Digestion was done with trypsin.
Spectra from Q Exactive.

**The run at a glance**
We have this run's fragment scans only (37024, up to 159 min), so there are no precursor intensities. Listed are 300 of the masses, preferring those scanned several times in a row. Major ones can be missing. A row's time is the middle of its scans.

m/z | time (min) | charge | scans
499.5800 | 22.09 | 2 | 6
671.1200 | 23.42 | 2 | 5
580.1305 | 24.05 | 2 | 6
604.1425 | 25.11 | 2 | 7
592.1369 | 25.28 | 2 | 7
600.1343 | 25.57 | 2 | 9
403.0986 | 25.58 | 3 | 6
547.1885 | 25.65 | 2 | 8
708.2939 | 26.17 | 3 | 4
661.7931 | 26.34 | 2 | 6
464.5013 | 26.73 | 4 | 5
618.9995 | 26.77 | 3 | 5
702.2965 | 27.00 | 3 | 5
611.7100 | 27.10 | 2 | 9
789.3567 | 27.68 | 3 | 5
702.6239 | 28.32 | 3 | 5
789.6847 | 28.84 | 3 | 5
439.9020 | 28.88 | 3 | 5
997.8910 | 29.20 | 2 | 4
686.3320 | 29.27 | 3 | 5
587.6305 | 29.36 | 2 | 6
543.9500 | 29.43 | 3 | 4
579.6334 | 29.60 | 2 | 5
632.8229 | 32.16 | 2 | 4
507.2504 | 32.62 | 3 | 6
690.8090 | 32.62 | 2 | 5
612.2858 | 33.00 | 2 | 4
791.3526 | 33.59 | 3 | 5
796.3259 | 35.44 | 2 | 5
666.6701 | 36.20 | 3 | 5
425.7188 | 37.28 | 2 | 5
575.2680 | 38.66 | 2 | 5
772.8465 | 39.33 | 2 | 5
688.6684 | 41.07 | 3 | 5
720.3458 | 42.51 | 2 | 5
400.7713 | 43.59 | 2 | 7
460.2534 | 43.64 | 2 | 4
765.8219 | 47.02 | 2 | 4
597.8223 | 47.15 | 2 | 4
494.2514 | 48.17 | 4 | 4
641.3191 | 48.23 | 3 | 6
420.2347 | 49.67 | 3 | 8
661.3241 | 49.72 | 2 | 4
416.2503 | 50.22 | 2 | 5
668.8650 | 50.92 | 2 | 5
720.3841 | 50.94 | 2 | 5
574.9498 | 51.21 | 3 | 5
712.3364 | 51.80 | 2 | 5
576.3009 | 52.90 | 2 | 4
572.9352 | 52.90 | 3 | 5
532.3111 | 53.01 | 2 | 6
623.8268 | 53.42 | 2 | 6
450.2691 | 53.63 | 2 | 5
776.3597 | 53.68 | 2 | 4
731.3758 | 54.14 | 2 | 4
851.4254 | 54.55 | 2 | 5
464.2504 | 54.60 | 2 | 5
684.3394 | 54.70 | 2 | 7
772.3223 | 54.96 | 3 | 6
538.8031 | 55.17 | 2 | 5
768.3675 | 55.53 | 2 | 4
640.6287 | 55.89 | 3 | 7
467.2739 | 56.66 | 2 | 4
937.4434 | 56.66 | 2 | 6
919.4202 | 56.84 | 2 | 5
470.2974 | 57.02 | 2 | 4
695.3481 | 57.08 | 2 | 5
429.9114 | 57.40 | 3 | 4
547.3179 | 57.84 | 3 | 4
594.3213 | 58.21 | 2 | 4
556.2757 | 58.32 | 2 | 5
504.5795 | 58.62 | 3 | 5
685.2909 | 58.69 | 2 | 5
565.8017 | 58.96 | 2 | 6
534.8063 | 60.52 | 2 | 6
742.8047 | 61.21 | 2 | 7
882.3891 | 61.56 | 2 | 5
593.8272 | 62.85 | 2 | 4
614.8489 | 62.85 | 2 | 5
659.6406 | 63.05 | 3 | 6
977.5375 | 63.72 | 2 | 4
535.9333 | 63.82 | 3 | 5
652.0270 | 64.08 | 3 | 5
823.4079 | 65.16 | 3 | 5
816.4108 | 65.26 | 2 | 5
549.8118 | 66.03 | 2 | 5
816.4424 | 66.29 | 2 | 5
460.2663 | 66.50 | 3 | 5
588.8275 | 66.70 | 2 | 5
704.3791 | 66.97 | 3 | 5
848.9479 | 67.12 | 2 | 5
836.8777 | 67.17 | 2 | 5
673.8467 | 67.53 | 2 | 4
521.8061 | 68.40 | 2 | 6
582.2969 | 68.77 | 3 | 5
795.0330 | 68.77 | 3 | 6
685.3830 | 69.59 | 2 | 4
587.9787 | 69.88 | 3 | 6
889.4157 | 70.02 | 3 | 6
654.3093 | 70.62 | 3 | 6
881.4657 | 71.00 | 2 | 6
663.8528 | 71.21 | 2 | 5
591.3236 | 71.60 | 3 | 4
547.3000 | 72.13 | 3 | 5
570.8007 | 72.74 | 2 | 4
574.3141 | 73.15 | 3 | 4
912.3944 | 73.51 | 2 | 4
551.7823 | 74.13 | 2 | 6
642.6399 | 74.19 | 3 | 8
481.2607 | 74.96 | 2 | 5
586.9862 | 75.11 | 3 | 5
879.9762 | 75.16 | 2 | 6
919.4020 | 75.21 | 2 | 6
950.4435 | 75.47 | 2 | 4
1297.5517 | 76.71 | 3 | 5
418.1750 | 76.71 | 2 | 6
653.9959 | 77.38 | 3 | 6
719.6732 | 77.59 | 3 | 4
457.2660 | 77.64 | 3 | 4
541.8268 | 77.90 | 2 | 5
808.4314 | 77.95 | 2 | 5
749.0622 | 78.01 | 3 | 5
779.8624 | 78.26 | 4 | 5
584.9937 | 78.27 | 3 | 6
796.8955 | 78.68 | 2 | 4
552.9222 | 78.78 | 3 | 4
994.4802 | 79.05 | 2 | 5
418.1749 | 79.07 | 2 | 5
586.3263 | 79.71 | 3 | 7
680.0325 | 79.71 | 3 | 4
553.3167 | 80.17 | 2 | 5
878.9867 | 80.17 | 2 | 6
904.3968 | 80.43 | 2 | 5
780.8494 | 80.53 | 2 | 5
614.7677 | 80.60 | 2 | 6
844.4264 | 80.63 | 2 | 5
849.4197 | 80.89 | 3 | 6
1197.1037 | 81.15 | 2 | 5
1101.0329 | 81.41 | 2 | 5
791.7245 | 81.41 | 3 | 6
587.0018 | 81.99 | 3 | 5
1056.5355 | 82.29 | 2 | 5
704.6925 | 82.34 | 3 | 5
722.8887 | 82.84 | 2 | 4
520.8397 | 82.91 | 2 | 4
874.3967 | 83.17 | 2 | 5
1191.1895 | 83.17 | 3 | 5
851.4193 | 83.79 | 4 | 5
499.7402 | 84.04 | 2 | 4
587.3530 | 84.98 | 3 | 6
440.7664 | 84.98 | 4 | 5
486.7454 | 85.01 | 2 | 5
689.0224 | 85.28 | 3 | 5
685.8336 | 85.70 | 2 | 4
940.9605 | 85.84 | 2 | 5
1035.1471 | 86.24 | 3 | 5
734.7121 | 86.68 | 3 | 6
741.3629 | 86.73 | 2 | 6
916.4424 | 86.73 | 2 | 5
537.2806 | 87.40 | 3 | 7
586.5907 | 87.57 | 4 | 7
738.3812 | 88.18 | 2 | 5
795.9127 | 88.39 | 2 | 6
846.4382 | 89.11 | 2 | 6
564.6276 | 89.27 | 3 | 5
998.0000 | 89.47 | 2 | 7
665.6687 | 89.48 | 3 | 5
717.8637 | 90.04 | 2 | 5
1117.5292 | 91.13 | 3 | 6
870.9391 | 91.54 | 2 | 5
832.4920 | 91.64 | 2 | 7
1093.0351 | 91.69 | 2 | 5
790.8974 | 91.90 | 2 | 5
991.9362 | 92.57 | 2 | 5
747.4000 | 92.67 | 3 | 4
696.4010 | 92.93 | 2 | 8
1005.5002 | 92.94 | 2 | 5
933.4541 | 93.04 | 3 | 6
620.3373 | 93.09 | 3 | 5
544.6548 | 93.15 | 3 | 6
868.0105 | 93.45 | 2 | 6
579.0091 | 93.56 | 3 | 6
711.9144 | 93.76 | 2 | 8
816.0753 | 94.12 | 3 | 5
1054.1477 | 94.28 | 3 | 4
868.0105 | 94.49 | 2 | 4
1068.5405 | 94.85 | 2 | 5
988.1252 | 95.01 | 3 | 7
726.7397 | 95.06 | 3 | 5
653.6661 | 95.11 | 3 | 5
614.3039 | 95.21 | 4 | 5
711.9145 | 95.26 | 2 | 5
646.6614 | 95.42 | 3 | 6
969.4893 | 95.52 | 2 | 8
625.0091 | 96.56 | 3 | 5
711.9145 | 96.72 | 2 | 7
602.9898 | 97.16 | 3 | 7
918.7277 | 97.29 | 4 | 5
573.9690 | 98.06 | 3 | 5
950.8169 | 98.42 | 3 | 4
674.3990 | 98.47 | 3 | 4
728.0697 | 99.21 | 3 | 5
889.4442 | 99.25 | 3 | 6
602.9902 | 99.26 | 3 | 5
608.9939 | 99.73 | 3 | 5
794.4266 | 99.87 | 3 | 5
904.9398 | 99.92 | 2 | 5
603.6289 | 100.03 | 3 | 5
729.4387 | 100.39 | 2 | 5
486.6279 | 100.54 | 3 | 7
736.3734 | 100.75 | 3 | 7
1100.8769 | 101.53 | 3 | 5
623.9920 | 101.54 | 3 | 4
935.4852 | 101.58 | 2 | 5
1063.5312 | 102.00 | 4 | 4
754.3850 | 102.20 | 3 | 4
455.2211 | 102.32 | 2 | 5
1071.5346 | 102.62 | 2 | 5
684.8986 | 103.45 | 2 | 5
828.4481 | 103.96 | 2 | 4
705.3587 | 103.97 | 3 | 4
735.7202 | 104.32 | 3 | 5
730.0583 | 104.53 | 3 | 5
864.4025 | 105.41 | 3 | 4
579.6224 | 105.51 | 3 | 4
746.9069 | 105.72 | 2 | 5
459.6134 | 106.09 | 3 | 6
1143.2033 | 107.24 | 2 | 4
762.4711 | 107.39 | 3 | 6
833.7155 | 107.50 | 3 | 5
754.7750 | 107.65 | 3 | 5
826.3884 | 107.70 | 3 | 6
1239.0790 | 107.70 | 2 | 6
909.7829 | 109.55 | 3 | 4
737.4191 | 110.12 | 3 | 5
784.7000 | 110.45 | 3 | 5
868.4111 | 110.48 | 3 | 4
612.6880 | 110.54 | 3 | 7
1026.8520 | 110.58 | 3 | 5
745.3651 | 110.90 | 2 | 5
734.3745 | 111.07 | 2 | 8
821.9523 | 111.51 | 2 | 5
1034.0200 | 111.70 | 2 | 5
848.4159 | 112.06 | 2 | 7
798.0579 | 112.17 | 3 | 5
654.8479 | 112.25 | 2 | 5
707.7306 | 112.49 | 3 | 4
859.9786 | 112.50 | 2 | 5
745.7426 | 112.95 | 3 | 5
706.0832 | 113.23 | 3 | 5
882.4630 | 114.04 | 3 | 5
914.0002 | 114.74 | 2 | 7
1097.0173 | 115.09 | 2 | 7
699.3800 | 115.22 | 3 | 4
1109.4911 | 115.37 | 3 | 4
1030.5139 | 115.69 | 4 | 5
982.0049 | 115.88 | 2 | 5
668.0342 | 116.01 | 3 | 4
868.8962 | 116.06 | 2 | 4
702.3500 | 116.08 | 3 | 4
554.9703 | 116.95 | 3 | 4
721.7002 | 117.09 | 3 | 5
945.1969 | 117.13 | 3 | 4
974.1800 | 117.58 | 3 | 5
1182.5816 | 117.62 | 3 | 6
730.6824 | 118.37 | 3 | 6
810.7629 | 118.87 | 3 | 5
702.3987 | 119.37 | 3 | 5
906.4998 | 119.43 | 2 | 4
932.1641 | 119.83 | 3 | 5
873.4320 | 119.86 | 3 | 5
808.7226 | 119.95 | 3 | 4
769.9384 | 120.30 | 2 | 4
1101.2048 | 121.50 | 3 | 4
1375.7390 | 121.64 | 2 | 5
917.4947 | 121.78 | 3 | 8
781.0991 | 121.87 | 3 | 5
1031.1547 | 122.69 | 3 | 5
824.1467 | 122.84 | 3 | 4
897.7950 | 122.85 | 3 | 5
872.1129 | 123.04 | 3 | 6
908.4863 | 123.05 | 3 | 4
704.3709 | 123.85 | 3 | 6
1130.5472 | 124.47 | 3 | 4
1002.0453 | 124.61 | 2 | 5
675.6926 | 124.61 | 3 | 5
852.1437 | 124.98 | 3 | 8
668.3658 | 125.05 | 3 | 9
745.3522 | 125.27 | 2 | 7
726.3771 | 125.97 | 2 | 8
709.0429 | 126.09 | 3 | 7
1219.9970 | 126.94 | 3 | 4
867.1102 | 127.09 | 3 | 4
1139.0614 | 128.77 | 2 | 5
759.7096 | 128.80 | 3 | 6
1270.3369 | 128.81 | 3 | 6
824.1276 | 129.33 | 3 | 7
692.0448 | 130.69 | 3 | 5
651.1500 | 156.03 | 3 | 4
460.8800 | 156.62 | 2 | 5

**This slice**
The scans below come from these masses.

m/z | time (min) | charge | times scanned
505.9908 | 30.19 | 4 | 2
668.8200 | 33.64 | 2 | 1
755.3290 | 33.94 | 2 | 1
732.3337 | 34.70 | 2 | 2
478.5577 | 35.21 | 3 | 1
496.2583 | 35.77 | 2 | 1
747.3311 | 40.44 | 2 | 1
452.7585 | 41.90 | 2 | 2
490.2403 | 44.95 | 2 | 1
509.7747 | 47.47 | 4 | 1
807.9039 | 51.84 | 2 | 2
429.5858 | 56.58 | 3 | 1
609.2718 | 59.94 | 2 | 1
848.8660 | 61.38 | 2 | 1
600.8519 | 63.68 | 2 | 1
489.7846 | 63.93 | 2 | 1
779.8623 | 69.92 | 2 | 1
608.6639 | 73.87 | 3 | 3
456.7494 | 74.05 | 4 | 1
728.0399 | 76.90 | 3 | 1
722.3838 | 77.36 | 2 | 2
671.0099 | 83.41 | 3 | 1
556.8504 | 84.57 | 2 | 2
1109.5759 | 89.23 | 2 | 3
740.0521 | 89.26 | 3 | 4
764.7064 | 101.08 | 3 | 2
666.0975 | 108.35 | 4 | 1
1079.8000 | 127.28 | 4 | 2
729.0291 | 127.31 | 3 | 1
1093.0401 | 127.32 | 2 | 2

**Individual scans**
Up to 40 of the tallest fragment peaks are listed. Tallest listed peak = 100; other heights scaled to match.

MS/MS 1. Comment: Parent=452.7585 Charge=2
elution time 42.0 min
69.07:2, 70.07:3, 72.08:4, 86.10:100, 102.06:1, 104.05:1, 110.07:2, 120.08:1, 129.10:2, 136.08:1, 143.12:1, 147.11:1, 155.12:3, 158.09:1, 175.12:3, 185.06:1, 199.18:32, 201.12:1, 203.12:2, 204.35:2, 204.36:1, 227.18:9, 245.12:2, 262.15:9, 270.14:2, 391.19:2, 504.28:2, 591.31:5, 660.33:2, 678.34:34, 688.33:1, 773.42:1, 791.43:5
Fragment matches: 175.12 -> y1, 262.15 -> y2, 391.19 -> y3, 504.28 -> y4, 591.31 -> y5, 678.34 -> y6, 791.43 -> y7, 227.18 -> b2, 158.09 -> y1-NH3, 245.12 -> y2-NH3, 660.33 -> y6-H2O, 773.42 -> y7-H2O, 199.18 -> a2, 201.12 -> LS internal, 86.10 -> imm(L/I), 102.06 -> imm(E)
Peptide candidates:
* ILSSLESR (confidence 0.99)

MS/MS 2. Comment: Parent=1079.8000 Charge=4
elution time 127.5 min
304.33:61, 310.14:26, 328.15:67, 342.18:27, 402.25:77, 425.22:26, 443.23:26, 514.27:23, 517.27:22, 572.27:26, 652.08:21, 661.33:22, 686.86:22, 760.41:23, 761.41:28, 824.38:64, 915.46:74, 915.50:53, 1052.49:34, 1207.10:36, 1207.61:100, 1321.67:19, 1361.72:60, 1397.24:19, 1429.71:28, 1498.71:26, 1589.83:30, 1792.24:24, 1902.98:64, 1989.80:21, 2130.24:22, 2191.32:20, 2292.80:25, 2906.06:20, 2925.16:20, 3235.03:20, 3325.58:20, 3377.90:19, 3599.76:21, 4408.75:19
Fragment matches: 402.25 -> y3, 517.27 -> y4, 915.50 -> y7, 1361.72 -> y11, 1589.83 -> y13, 1207.10 -> y21++, 915.46 -> b8, 310.14 -> PTE-H2O internal, 328.15 -> PTE internal, 342.18 -> PFP internal, 443.23 -> PFPT internal, 514.27 -> PPFTA internal, 572.27 -> PFPTE internal, 661.33 -> PPFTAF internal, 1207.61 -> y21++ isotope
Peptide candidates:
* NTKPFPTEPPFTAFVGGLPPETVQGDLDAIFDEIRDNIR with an M+2 precursor (confidence 0.55)
* none of these (confidence 0.45)

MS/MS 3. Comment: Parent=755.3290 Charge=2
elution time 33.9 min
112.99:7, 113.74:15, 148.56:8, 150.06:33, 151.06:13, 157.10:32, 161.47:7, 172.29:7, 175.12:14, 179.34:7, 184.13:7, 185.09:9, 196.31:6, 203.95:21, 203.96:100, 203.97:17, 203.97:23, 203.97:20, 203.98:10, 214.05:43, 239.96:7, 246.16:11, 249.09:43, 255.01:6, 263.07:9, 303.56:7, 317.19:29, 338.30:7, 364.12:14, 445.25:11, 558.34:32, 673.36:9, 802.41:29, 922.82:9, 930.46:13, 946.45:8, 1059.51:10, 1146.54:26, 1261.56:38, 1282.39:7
Fragment matches: 175.12 -> y1, 246.16 -> y2, 317.19 -> y3, 445.25 -> y4, 558.34 -> y5, 673.36 -> y6, 802.41 -> y7, 930.46 -> y8, 1059.51 -> y9, 1146.54 -> y10, 1261.56 -> y11, 249.09 -> b2, 364.12 -> b3, 185.09 -> b2-CH4SO
Peptide candidates:
* TM[+15.9949]DSEQEDLQAAR (confidence 0.99)

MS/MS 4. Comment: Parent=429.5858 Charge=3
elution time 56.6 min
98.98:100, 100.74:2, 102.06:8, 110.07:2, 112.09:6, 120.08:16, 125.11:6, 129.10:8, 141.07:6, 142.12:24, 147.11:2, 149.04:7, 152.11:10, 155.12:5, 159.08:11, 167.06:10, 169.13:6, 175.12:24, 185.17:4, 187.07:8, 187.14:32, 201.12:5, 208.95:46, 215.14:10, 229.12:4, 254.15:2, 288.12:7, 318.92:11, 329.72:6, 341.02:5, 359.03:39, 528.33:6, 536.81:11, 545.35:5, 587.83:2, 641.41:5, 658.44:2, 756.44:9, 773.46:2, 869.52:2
Fragment matches: 175.12 -> y1, 545.35 -> y4, 658.44 -> y5, 329.72 -> y5++, 773.46 -> y6, 536.81 -> y9++, 215.14 -> b2, 528.33 -> y4-NH3, 641.41 -> y5-NH3, 756.44 -> y6-NH3, 869.52 -> y7-NH3, 254.15 -> b3-H2O, 187.14 -> a2, 288.12 -> TGE internal, 102.06 -> imm(E), 112.09 -> imm(R-NH3)
Peptide candidates:
* LTGEIDITIRR (confidence 0.99)

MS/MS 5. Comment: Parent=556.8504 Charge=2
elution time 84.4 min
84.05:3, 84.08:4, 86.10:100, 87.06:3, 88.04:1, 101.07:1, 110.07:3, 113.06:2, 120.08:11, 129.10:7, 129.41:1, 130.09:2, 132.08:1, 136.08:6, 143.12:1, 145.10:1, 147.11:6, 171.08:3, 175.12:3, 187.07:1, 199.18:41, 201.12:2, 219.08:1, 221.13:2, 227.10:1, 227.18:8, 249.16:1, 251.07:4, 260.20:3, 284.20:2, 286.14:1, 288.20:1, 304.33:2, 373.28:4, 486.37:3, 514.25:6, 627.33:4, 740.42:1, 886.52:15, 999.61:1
Fragment matches: 147.11 -> y1, 260.20 -> y2, 373.28 -> y3, 486.37 -> y4, 886.52 -> y8, 999.61 -> y9, 227.18 -> b2, 284.20 -> b3, 627.33 -> b6, 740.42 -> b7, 129.10 -> y1-H2O, 130.09 -> y1-NH3, 199.18 -> a2, 187.07 -> GE internal, 286.14 -> GEV internal, 84.05 -> imm(E-H2O), 84.08 -> imm(K-NH3), 86.10 -> imm(L/I), 88.04 -> imm(D)
Peptide candidates:
* LLGEVDLLIK (confidence 0.99)

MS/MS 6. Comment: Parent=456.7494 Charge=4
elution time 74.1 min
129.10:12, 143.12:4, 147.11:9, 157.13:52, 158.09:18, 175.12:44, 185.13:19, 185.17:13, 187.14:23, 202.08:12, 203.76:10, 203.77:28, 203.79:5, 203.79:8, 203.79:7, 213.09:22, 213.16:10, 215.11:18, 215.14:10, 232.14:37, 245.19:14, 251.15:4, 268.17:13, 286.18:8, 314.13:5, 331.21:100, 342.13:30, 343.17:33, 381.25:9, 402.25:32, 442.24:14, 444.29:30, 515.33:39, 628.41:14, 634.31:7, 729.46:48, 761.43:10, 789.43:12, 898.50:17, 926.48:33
Fragment matches: 175.12 -> y1, 232.14 -> y2, 331.21 -> y3, 444.29 -> y4, 898.50 -> y8, 343.17 -> b3, 442.24 -> b4, 789.43 -> b7, 926.48 -> b8, 634.31 -> b11++, 158.09 -> y1-NH3, 215.11 -> y2-NH3, 761.43 -> a7, 185.17 -> IV-CO internal, 213.09 -> PD internal, 213.16 -> IV internal, 251.15 -> IH internal, 342.13 -> PDE internal
Peptide candidates:
* RADVFSIHPDELIVGR (confidence 0.99)

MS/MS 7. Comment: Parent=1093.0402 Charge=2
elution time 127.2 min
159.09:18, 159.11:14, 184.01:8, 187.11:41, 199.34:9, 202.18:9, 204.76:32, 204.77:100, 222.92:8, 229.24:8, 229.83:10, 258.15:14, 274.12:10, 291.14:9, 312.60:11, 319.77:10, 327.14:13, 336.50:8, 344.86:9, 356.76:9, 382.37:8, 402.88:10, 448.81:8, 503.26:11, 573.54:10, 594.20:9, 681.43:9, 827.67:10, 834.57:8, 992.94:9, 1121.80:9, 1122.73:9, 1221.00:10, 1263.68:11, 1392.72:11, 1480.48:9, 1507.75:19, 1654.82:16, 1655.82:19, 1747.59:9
Fragment matches: 1263.68 -> y11, 1392.72 -> y12, 1507.75 -> y13, 1654.82 -> y14, 187.11 -> b2, 258.15 -> b3, 159.11 -> a2, 159.09 -> imm(W), 1655.82 -> y14 isotope
Peptide candidates:
* SVASWFDEDGTLLFDILEK (confidence 0.90)

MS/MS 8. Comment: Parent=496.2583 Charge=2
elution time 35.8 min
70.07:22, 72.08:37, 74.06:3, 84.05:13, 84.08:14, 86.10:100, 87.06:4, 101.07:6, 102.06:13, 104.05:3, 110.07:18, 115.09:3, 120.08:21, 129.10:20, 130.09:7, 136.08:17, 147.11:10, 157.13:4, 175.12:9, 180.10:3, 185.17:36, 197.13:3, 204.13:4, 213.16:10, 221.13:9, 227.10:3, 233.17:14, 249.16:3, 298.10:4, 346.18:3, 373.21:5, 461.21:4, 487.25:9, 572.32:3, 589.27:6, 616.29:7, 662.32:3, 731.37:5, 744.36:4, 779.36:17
Fragment matches: 147.11 -> y1, 373.21 -> y3, 487.25 -> y5, 616.29 -> y6, 779.36 -> y7, 213.16 -> b2, 129.10 -> y1-H2O, 130.09 -> y1-NH3, 185.17 -> a2, 227.10 -> PE internal, 70.07 -> imm(P), 72.08 -> imm(V), 84.05 -> imm(E-H2O), 84.08 -> imm(K-NH3), 86.10 -> imm(L/I), 102.06 -> imm(E), 136.08 -> imm(Y)
Peptide candidates:
* VLYEGGPEK (confidence 0.99)

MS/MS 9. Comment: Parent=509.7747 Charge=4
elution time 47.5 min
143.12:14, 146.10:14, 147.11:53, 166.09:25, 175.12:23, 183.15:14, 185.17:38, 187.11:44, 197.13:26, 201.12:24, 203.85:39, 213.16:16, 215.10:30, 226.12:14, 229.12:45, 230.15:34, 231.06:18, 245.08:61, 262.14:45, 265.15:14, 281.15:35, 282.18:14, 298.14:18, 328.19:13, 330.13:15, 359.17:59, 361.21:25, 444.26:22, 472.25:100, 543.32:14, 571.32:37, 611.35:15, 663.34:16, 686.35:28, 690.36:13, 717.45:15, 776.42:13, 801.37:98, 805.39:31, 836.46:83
Fragment matches: 147.11 -> y1, 262.14 -> y2, 361.21 -> y3, 611.35 -> y5, 836.46 -> y7, 359.17 -> b3, 472.25 -> b4, 571.32 -> b5, 686.35 -> b6, 801.37 -> b7, 444.26 -> a4, 543.32 -> a5, 185.17 -> IV-CO internal, 187.11 -> VD-CO internal, 201.12 -> DI-CO internal, 213.16 -> IV internal, 215.10 -> VD internal, 226.12 -> PQ internal, 229.12 -> DI internal, 230.15 -> TK internal, 231.06 -> DD internal, 328.19 -> DIV internal, 330.13 -> VDD internal, 690.36 -> PQHIVD internal
Peptide candidates:
* SRDIVDDVATKPQHIVDK (confidence 0.99)

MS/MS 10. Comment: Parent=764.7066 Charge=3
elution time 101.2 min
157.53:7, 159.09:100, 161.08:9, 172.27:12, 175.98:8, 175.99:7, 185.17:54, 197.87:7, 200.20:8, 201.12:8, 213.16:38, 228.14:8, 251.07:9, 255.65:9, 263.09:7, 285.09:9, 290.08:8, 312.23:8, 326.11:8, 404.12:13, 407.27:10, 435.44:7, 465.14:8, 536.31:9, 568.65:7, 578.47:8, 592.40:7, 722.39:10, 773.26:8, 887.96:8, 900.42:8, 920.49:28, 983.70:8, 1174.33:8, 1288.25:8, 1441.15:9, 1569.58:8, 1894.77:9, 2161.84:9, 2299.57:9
Fragment matches: 407.27 -> y3, 536.31 -> y4, 722.39 -> y5, 920.49 -> y7, 213.16 -> b2, 312.23 -> b3, 185.17 -> a2, 228.14 -> NL internal, 290.08 -> C[+57.0215]E internal, 404.12 -> C[+57.0215]EN internal, 159.09 -> imm(W)
Peptide candidates:
* VLVC[+57.0215]ENLEWDNPTWEFLK (confidence 0.90)

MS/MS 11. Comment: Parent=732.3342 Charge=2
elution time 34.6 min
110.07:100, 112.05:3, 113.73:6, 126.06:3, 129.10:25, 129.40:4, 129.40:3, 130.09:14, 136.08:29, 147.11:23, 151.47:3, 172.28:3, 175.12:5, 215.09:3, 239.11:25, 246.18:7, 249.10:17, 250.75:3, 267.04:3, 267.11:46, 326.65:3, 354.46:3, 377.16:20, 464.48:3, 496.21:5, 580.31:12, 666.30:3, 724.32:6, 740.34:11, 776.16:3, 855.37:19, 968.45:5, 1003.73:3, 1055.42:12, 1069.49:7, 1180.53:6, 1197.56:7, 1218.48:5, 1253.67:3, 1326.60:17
Fragment matches: 147.11 -> y1, 246.18 -> y2, 580.31 -> y6, 740.34 -> y7, 855.37 -> y8, 968.45 -> y9, 1069.49 -> y10, 1197.56 -> y11, 1326.60 -> y12, 267.11 -> b2, 496.21 -> b4, 724.32 -> b6, 1055.42 -> b10, 1218.48 -> b11, 129.10 -> y1-H2O, 130.09 -> y1-NH3, 1180.53 -> y11-NH3, 249.10 -> b2-H2O, 377.16 -> b3-H2O, 239.11 -> a2, 110.07 -> imm(H), 136.08 -> imm(Y)
Peptide candidates:
* HEQTIDC[+57.0215]GGGYVK (confidence 0.99)

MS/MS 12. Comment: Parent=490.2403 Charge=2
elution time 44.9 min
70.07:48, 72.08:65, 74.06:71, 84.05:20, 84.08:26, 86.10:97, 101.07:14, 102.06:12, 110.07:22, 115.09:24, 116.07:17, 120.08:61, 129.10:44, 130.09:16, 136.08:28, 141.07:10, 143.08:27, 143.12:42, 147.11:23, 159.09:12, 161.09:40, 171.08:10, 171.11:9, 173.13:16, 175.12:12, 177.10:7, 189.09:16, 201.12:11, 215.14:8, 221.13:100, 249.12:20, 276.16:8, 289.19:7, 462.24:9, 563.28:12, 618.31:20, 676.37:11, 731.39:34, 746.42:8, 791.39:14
Fragment matches: 147.11 -> y1, 276.16 -> y2, 462.24 -> y3, 563.28 -> y4, 676.37 -> y5, 791.39 -> y6, 189.09 -> b2, 129.10 -> y1-H2O, 130.09 -> y1-NH3, 171.08 -> b2-H2O, 74.06 -> a1, 161.09 -> a2, 84.05 -> imm(E-H2O), 84.08 -> imm(K-NH3), 86.10 -> imm(L/I), 102.06 -> imm(E), 159.09 -> imm(W)
Peptide candidates:
* TSDLTWEK (confidence 0.99)

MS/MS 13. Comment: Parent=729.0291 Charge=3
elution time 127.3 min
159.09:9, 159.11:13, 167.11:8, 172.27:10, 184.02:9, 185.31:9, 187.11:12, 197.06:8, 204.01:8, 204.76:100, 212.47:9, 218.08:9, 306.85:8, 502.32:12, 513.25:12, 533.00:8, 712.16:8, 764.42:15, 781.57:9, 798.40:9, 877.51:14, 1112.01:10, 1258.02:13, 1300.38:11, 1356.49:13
Fragment matches: 502.32 -> y4, 764.42 -> y6, 877.51 -> y7, 187.11 -> b2, 513.25 -> b5-H2O, 159.11 -> a2, 159.09 -> imm(W)
Peptide candidates:
* SVASWFDEDGTLLFDILEK (confidence 0.60)
* none of these (confidence 0.40)

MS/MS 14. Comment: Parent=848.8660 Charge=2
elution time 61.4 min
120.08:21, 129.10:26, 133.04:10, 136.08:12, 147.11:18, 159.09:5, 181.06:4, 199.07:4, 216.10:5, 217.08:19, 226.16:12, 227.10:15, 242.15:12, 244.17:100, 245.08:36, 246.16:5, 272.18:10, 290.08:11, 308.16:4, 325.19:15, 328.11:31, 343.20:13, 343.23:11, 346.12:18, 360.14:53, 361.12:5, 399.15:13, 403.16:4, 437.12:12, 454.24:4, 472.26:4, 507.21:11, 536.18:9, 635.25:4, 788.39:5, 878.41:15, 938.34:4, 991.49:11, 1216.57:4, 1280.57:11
Fragment matches: 147.11 -> y1, 244.17 -> y2, 343.23 -> y3, 878.41 -> y7, 991.49 -> y8, 1280.57 -> y10, 245.08 -> b2, 346.12 -> b3, 129.10 -> y1-H2O, 226.16 -> y2-H2O, 1216.57 -> y10-CH4SO, 328.11 -> b3-H2O, 399.15 -> b4-H2O, 217.08 -> a2, 290.08 -> C[+57.0215]E internal, 361.12 -> AC[+57.0215]E internal, 403.16 -> C[+57.0215]EI internal, 437.12 -> C[+57.0215]EM[+15.9949] internal, 536.18 -> C[+57.0215]EM[+15.9949]V internal, 133.04 -> imm(C(cam))
Peptide candidates:
* DETAC[+57.0215]EIC[+57.0215]EM[+15.9949]VVPK (confidence 0.99)

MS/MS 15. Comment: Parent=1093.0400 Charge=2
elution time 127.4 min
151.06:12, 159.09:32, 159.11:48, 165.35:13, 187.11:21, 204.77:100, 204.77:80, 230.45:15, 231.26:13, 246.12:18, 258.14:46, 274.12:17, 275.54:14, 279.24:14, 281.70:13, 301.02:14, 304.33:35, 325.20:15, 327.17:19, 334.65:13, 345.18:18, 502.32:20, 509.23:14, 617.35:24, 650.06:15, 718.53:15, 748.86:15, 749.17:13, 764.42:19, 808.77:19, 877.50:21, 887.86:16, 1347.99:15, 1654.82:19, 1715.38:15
The same precursor as scan 7 and at about the same time. Recurring here: scan 7's b2, b3 and y14.
Fragment matches: 502.32 -> y4, 617.35 -> y5, 764.42 -> y6, 877.50 -> y7, 1654.82 -> y14, 187.11 -> b2, 258.14 -> b3, 345.18 -> b4, 327.17 -> b4-H2O, 159.11 -> a2, 159.09 -> imm(W)
Peptide candidates:
* SVASWFDEDGTLLFDILEK (confidence 0.90)

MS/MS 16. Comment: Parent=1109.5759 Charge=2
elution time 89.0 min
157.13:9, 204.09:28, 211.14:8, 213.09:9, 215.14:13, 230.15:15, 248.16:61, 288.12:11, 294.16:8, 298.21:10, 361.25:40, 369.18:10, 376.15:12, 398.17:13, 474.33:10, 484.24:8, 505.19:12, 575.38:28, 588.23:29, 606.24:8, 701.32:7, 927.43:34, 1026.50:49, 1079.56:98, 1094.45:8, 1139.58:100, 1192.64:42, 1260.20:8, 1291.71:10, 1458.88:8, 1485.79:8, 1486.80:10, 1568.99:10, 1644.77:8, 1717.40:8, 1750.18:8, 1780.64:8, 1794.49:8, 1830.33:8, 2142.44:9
Fragment matches: 248.16 -> y2, 361.25 -> y3, 474.33 -> y4, 575.38 -> y5, 1079.56 -> y9, 1192.64 -> y10, 1291.71 -> y11, 1485.79 -> y13, 927.43 -> b10, 1026.50 -> b11, 1139.58 -> b12, 369.18 -> b4-H2O, 230.15 -> a3, 211.14 -> IP internal, 213.09 -> PD internal, 215.14 -> TL internal, 288.12 -> SEA internal, 294.16 -> GHV internal, 376.15 -> PDY internal, 505.19 -> PDYE internal, 606.24 -> PDYET internal, 1486.80 -> y13 isotope
Peptide candidates:
* GLSEAAGFGHVIPDYETLLTK (confidence 0.90)

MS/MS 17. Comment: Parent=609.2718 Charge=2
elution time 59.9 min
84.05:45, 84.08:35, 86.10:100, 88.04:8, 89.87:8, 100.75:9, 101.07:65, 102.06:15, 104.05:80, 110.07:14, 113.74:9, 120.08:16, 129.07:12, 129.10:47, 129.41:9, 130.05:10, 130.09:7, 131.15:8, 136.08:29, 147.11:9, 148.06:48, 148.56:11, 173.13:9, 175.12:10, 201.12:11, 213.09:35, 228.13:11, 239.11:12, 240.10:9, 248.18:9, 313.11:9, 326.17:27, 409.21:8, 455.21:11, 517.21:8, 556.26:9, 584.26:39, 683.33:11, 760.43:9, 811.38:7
Fragment matches: 148.06 -> y1, 213.09 -> b2, 326.17 -> b3, 455.21 -> b4, 584.26 -> b5, 683.33 -> b6, 811.38 -> b7, 130.05 -> y1-H2O, 517.21 -> y4-H2O, 556.26 -> a5, 228.13 -> VQ internal, 84.05 -> imm(E-H2O), 86.10 -> imm(L/I), 88.04 -> imm(D), 101.07 -> imm(Q), 102.06 -> imm(E), 104.05 -> imm(M)
Peptide candidates:
* PDIEEVQQME (confidence 0.99)

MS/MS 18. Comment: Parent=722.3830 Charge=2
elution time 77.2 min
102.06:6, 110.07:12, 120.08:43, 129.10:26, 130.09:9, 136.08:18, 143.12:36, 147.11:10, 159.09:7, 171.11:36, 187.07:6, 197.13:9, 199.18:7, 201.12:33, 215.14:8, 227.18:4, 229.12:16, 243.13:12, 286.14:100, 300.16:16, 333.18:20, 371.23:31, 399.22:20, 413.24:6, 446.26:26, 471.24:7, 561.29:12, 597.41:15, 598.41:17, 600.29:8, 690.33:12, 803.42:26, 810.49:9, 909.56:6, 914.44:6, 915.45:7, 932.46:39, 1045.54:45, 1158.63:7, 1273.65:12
Fragment matches: nothing assigned
Peptide candidates: none found

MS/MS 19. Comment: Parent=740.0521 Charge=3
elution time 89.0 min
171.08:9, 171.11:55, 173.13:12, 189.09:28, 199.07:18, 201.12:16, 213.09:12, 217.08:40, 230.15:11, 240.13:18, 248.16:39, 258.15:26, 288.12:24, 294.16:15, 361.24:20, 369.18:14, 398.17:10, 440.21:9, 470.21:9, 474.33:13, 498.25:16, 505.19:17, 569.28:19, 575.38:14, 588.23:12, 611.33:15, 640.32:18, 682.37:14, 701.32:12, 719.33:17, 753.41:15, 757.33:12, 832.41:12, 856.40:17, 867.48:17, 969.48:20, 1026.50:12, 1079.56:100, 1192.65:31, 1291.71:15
The same neutral mass as scan 16, at another charge and at about the same time. Recurring here: that scan's b11, y2, y3, y4, y5, y9, y10 and y11.
Fragment matches: 248.16 -> y2, 361.24 -> y3, 474.33 -> y4, 575.38 -> y5, 867.48 -> y7, 1079.56 -> y9, 1192.65 -> y10, 1291.71 -> y11, 171.11 -> b2, 258.15 -> b3, 1026.50 -> b11, 240.13 -> b3-H2O, 369.18 -> b4-H2O, 440.21 -> b5-H2O, 230.15 -> a3, 173.13 -> LS-CO internal, 189.09 -> SE-CO internal, 199.07 -> SE-H2O internal, 201.12 -> LS internal, 213.09 -> PD internal, 217.08 -> SE internal, 288.12 -> SEA internal, 294.16 -> GHV internal, 505.19 -> PDYE internal, 719.33 -> PDYETL internal
Peptide candidates:
* GLSEAAGFGHVIPDYETLLTK (confidence 0.99)

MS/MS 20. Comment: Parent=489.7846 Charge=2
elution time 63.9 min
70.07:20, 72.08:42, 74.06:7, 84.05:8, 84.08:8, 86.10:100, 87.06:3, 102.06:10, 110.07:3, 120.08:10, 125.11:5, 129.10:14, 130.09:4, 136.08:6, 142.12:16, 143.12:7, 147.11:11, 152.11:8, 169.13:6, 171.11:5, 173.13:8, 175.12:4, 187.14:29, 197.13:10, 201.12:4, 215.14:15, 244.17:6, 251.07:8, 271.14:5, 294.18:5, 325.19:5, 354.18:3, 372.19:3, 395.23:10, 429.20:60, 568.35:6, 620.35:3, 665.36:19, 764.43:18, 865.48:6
Fragment matches: 147.11 -> y1, 294.18 -> y2, 395.23 -> y3, 665.36 -> y6, 764.43 -> y7, 865.48 -> y8, 215.14 -> b2, 129.10 -> y1-H2O, 130.09 -> y1-NH3, 197.13 -> b2-H2O, 187.14 -> a2, 173.13 -> TV-CO internal, 201.12 -> TV internal, 271.14 -> VGN internal, 372.19 -> TVGN internal, 72.08 -> imm(V), 74.06 -> imm(T), 84.08 -> imm(K-NH3), 86.10 -> imm(L/I), 87.06 -> imm(N), 120.08 -> imm(F)
Peptide candidates:
* LTVGNVTFK (confidence 0.99)

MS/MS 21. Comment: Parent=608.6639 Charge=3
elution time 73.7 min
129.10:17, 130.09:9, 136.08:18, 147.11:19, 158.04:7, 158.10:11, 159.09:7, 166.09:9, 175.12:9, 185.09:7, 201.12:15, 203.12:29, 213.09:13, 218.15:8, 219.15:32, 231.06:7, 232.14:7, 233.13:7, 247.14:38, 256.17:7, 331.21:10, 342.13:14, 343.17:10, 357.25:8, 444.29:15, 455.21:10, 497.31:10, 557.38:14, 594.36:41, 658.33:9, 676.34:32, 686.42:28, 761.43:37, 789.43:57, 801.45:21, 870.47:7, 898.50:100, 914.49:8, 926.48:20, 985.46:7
Same neutral mass as scan 6, in a different charge state and at about the same time. Recurring here: scan 6's b3, b7, b8, y1, y2, y3, y4 and y8.
Fragment matches: 175.12 -> y1, 232.14 -> y2, 331.21 -> y3, 444.29 -> y4, 557.38 -> y5, 686.42 -> y6, 801.45 -> y7, 898.50 -> y8, 343.17 -> b3, 676.34 -> b6, 789.43 -> b7, 926.48 -> b8, 658.33 -> b6-H2O, 761.43 -> a7, 185.09 -> PD-CO internal, 201.12 -> SI internal, 213.09 -> PD internal, 219.15 -> VF-CO internal, 247.14 -> VF internal, 342.13 -> PDE internal, 455.21 -> PDEL internal
Peptide candidates:
* RADVFSIHPDELIVGR (confidence 0.99)

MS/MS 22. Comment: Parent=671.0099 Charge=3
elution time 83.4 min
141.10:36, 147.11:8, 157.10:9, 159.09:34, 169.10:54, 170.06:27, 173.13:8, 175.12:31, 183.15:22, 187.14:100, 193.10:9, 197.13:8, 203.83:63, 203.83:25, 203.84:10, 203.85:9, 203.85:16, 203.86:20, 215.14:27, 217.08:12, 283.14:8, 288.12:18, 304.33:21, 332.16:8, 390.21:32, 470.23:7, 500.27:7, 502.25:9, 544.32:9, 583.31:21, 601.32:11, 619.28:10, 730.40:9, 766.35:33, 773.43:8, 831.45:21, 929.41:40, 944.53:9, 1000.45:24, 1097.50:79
Fragment matches: 175.12 -> y1, 390.21 -> y3, 619.28 -> y5, 766.35 -> y6, 929.41 -> y7, 1000.45 -> y8, 1097.50 -> y9, 215.14 -> b2, 502.25 -> b5, 601.32 -> b6, 197.13 -> b2-H2O, 583.31 -> b6-H2O, 187.14 -> a2, 141.10 -> PA-CO internal, 169.10 -> PA internal, 217.08 -> TD internal, 288.12 -> TDA internal, 332.16 -> PAY internal
Peptide candidates:
* TITDAVITVPAYFNDSQR (confidence 0.99)

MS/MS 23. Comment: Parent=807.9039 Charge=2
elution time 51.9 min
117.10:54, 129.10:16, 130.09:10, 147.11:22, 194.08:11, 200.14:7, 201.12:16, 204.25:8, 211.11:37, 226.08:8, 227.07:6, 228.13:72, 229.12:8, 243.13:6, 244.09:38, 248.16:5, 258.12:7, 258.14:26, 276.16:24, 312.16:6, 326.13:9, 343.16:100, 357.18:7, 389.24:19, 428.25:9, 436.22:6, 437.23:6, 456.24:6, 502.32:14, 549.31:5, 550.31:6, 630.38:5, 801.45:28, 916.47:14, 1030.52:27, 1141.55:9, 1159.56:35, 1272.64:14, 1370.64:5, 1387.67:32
Fragment matches: 147.11 -> y1, 276.16 -> y2, 389.24 -> y3, 502.32 -> y4, 630.38 -> y5, 801.45 -> y7, 916.47 -> y8, 1030.52 -> y9, 1159.56 -> y10, 1272.64 -> y11, 1387.67 -> y12, 228.13 -> b2, 343.16 -> b3, 456.24 -> b4, 129.10 -> y1-H2O, 130.09 -> y1-NH3, 258.14 -> y2-H2O, 1141.55 -> y10-H2O, 1370.64 -> y12-NH3, 211.11 -> b2-NH3, 326.13 -> b3-NH3, 200.14 -> a2, 428.25 -> a4, 201.12 -> DI-CO internal, 229.12 -> DI internal, 243.13 -> IE internal, 244.09 -> QD internal, 357.18 -> QDI internal
Peptide candidates:
* VQDIENDGNQLIEK (confidence 0.99)

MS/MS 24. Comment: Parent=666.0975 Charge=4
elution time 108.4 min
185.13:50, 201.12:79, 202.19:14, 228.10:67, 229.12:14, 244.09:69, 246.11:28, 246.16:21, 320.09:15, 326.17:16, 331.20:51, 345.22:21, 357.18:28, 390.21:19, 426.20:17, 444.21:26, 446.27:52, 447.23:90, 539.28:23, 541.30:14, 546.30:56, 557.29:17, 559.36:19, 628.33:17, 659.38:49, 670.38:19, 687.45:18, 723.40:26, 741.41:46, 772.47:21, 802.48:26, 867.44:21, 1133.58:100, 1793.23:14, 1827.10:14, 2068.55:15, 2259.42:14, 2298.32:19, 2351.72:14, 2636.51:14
Fragment matches: 246.16 -> y2, 345.22 -> y3, 446.27 -> y4, 559.36 -> y5, 687.45 -> y6, 802.48 -> y7, 1133.58 -> y10, 201.12 -> b2, 444.21 -> b4, 557.29 -> b5, 670.38 -> b6, 741.41 -> b7, 426.20 -> b4-H2O, 539.28 -> b5-H2O, 723.40 -> b7-H2O, 185.13 -> IA internal, 229.12 -> DI internal, 244.09 -> QD internal, 320.09 -> GM[+15.9949]D internal, 357.18 -> LQD internal
Peptide candidates:
* SLQDIIAILGM[+15.9949]DELSEDDKLTVAR (confidence 0.99)
Another precursor seems to contribute: SSAIPLDEIEAVILVGGGTR [z=3] - 246.11 -> b3, 390.21 -> y4, 447.23 -> y5, 546.30 -> y6, 659.38 -> y7, 772.47 -> y8

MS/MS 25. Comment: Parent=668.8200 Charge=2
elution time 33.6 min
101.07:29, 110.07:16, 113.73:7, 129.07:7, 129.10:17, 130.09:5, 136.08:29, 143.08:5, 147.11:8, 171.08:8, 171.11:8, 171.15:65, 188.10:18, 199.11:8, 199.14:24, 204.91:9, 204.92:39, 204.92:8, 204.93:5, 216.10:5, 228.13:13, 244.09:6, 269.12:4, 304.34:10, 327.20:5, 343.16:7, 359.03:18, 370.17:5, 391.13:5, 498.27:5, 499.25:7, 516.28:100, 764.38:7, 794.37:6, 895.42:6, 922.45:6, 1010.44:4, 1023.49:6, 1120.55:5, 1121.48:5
Fragment matches: 147.11 -> y1, 516.28 -> y5, 794.37 -> y7, 895.42 -> y8, 1010.44 -> y9, 199.14 -> b2, 327.20 -> b3, 129.10 -> y1-H2O, 130.09 -> y1-NH3, 498.27 -> y5-H2O, 499.25 -> y5-NH3, 1121.48 -> y10-NH3, 171.15 -> a2, 188.10 -> NT-CO internal, 216.10 -> NT internal, 228.13 -> VQ internal, 244.09 -> QD internal, 269.12 -> PGN internal, 343.16 -> VQD internal, 370.17 -> PGNT internal, 101.07 -> imm(Q), 136.08 -> imm(Y)
Peptide candidates:
* VVQDTYDPGNTK (confidence 0.90)

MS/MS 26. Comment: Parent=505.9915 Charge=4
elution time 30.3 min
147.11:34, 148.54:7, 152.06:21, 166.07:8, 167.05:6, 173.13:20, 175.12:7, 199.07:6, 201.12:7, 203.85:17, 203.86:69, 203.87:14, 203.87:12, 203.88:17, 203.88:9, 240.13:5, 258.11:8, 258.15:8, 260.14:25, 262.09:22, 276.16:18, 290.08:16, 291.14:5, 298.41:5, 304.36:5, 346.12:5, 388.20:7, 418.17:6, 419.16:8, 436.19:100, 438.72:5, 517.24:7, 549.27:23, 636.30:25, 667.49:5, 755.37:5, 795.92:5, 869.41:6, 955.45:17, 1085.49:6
Fragment matches: 147.11 -> y1, 276.16 -> y2, 436.19 -> y3, 549.27 -> y4, 636.30 -> y5, 260.14 -> b2, 388.20 -> b3, 517.24 -> b4, 258.15 -> y2-H2O, 418.17 -> y3-H2O, 419.16 -> y3-NH3, 173.13 -> SI-CO internal, 201.12 -> SI internal, 258.11 -> QE internal, 262.09 -> C[+57.0215]E-CO internal, 290.08 -> C[+57.0215]E internal, 346.12 -> TED internal
Peptide candidates:
* MKQEPVRTEDGNSIC[+57.0215]EK (confidence 0.99)

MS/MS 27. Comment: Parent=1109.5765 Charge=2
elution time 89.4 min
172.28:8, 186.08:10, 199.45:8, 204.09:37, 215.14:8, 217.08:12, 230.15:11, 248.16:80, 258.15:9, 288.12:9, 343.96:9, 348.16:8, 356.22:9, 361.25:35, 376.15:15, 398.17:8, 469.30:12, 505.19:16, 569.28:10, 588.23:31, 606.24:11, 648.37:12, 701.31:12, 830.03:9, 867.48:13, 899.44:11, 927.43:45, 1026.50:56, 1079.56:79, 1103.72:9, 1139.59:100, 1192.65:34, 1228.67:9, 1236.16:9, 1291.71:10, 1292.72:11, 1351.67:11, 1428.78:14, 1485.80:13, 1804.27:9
Same precursor as scan 16 and at about the same time. Recurring here: that scan's b11, b12, y2, y3, y9, y10, y11 and y13.
Fragment matches: 248.16 -> y2, 361.25 -> y3, 867.48 -> y7, 1079.56 -> y9, 1192.65 -> y10, 1291.71 -> y11, 1428.78 -> y12, 1485.80 -> y13, 258.15 -> b3, 927.43 -> b10, 1026.50 -> b11, 1139.59 -> b12, 1351.67 -> b14, 230.15 -> a3, 899.44 -> a10, 215.14 -> TL internal, 217.08 -> SE internal, 288.12 -> SEA internal, 376.15 -> PDY internal, 505.19 -> PDYE internal, 606.24 -> PDYET internal, 1292.72 -> y11 isotope
Peptide candidates:
* GLSEAAGFGHVIPDYETLLTK (confidence 0.90)

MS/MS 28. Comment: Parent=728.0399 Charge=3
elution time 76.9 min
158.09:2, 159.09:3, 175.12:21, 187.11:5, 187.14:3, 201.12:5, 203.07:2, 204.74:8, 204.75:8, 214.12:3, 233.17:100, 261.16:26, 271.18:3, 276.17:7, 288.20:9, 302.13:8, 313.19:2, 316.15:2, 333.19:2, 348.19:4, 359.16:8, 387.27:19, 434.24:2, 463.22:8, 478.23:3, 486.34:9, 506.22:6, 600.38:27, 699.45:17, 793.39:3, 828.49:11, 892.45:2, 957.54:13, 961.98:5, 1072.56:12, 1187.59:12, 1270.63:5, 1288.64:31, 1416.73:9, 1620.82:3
Fragment matches: 175.12 -> y1, 288.20 -> y2, 387.27 -> y3, 486.34 -> y4, 600.38 -> y5, 699.45 -> y6, 828.49 -> y7, 957.54 -> y8, 1072.56 -> y9, 1187.59 -> y10, 1288.64 -> y11, 1416.73 -> y12, 1620.82 -> y14, 261.16 -> b2, 348.19 -> b3, 463.22 -> b4, 158.09 -> y1-NH3, 271.18 -> y2-NH3, 1270.63 -> y11-H2O, 233.17 -> a2, 201.12 -> LS internal, 203.07 -> SD internal, 214.12 -> VN internal, 276.17 -> FK internal, 302.13 -> SDV internal, 313.19 -> VNV internal, 316.15 -> LSD internal, 333.19 -> GFK internal, 359.16 -> SDVG internal, 434.24 -> GFKT internal
Peptide candidates:
* FLSDVGFKTDDEEVNVVIR (confidence 0.99)

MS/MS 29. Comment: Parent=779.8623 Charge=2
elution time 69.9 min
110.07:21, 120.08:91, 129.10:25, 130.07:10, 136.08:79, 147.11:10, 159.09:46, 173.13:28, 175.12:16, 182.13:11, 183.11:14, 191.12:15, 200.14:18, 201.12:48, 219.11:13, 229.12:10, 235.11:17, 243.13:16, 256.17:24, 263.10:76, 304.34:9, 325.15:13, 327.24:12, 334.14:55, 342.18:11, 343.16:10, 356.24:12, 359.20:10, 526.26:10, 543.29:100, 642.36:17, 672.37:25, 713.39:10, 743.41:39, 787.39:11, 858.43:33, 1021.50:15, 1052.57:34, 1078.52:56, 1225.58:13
Fragment matches: 175.12 -> y1, 359.20 -> y3, 543.29 -> y5, 642.36 -> y6, 743.41 -> y7, 858.43 -> y8, 1021.50 -> y9, 1078.52 -> y10, 1225.58 -> y11, 263.10 -> b2, 334.14 -> b3, 342.18 -> y3-NH3, 526.26 -> y5-NH3, 235.11 -> a2, 173.13 -> TV-CO internal, 183.11 -> TV-H2O internal, 191.12 -> AF-CO internal, 201.12 -> TV internal, 219.11 -> AF internal, 120.08 -> imm(F), 136.08 -> imm(Y)
Peptide candidates:
* FDAFGYDTVPSPSR (confidence 0.99)

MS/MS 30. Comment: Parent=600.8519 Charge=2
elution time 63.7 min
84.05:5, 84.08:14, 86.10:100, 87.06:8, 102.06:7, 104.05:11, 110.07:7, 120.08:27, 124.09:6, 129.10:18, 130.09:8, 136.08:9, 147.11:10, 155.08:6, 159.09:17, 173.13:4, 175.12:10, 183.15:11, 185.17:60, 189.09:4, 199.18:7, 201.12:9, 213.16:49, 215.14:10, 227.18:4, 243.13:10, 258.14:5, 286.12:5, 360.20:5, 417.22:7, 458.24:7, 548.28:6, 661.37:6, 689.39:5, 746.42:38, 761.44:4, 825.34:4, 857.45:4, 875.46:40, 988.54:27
Fragment matches: 175.12 -> y1, 689.39 -> y6, 746.42 -> y7, 875.46 -> y8, 988.54 -> y9, 213.16 -> b2, 857.45 -> y8-H2O, 185.17 -> a2, 173.13 -> SI-CO internal, 199.18 -> LI-CO internal, 201.12 -> SI internal, 215.14 -> IE-CO internal, 227.18 -> LI internal, 243.13 -> IE internal, 258.14 -> GSI internal, 84.05 -> imm(E-H2O), 86.10 -> imm(L/I), 87.06 -> imm(N), 102.06 -> imm(E)
Peptide candidates:
* VLIEGSINSLR (confidence 0.99)

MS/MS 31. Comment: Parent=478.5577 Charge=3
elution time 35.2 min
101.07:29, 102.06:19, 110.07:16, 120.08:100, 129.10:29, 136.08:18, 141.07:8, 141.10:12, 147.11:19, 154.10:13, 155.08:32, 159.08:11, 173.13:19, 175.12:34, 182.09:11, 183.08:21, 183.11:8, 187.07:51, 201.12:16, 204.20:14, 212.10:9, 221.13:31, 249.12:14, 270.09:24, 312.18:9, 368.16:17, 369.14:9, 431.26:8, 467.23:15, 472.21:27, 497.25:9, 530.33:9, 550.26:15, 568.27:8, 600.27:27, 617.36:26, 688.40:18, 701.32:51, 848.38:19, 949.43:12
Fragment matches: 175.12 -> y1, 312.18 -> y2, 472.21 -> y3, 600.27 -> y4, 701.32 -> y5, 848.38 -> y6, 949.43 -> y7, 182.09 -> b2-H2O, 183.08 -> b2-NH3, 368.16 -> b4-H2O, 369.14 -> b4-NH3, 467.23 -> b5-H2O, 568.27 -> b6-H2O, 101.07 -> a1, 159.08 -> GE-CO internal, 173.13 -> VT-CO internal, 183.11 -> VT-H2O internal, 187.07 -> GE internal, 201.12 -> VT internal, 221.13 -> TF-CO internal, 249.12 -> TF internal, 102.06 -> imm(E), 110.07 -> imm(H), 120.08 -> imm(F)
Peptide candidates:
* QAGEVTFTQC[+57.0215]HR (confidence 0.99)

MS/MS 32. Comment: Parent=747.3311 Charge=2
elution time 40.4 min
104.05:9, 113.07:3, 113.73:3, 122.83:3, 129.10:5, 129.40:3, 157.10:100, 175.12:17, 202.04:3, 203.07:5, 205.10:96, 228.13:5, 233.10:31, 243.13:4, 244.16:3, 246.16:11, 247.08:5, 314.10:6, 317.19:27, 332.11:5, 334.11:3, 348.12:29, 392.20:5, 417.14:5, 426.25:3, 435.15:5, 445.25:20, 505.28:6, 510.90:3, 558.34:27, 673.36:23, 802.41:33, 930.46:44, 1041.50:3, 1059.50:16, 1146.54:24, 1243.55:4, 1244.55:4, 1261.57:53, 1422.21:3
Compared with scan 3, the neutral mass is about 16.00 Da lighter. Recurring here: that scan's y4, y5, y6, y7, y8, y9, y10 and y11. Moved by the same mass: that scan's b2 to 233.10, b3 to 348.12.
Fragment matches: 175.12 -> y1, 246.16 -> y2, 317.19 -> y3, 445.25 -> y4, 558.34 -> y5, 673.36 -> y6, 802.41 -> y7, 930.46 -> y8, 1059.50 -> y9, 1146.54 -> y10, 1261.57 -> y11, 233.10 -> b2, 348.12 -> b3, 435.15 -> b4, 1041.50 -> y9-H2O, 1243.55 -> y11-H2O, 1244.55 -> y11-NH3, 417.14 -> b4-H2O, 205.10 -> a2, 203.07 -> DS internal, 247.08 -> MD internal, 314.10 -> DSE-H2O internal, 332.11 -> DSE internal, 334.11 -> MDS internal, 104.05 -> imm(M)
Peptide candidates:
* TMDSEQEDLQAAR (confidence 0.99)

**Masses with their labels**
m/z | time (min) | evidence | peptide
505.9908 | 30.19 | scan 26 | MKQEPVRTEDGNSIC[+57.0215]EK
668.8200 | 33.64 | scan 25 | VVQDTYDPGNTK
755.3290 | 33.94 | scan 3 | TM[+15.9949]DSEQEDLQAAR
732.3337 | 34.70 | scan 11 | HEQTIDC[+57.0215]GGGYVK
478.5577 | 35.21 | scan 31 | QAGEVTFTQC[+57.0215]HR
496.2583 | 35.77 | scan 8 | VLYEGGPEK
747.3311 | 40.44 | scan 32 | TMDSEQEDLQAAR
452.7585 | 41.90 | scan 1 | ILSSLESR
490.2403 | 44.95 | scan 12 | TSDLTWEK
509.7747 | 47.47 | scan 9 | SRDIVDDVATKPQHIVDK
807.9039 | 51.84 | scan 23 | VQDIENDGNQLIEK
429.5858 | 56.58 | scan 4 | LTGEIDITIRR
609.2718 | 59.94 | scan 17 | PDIEEVQQME
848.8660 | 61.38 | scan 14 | DETAC[+57.0215]EIC[+57.0215]EM[+15.9949]VVPK
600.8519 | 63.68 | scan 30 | VLIEGSINSLR
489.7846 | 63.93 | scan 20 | LTVGNVTFK
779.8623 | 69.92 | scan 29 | FDAFGYDTVPSPSR
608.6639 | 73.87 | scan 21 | RADVFSIHPDELIVGR
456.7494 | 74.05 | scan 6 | RADVFSIHPDELIVGR
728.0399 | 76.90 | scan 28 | FLSDVGFKTDDEEVNVVIR
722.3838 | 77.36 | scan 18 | unlabelled
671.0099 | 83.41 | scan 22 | TITDAVITVPAYFNDSQR
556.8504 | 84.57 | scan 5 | LLGEVDLLIK
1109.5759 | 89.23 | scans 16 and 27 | GLSEAAGFGHVIPDYETLLTK
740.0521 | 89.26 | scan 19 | GLSEAAGFGHVIPDYETLLTK
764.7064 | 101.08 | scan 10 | VLVC[+57.0215]ENLEWDNPTWEFLK
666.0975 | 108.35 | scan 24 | SLQDIIAILGM[+15.9949]DELSEDDKLTVAR
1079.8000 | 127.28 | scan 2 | NTKPFPTEPPFTAFVGGLPPETVQGDLDAIFDEIRDNIR with an M+2 precursor (uncertain)
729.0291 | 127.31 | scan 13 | SVASWFDEDGTLLFDILEK (uncertain)
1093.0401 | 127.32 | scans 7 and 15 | SVASWFDEDGTLLFDILEK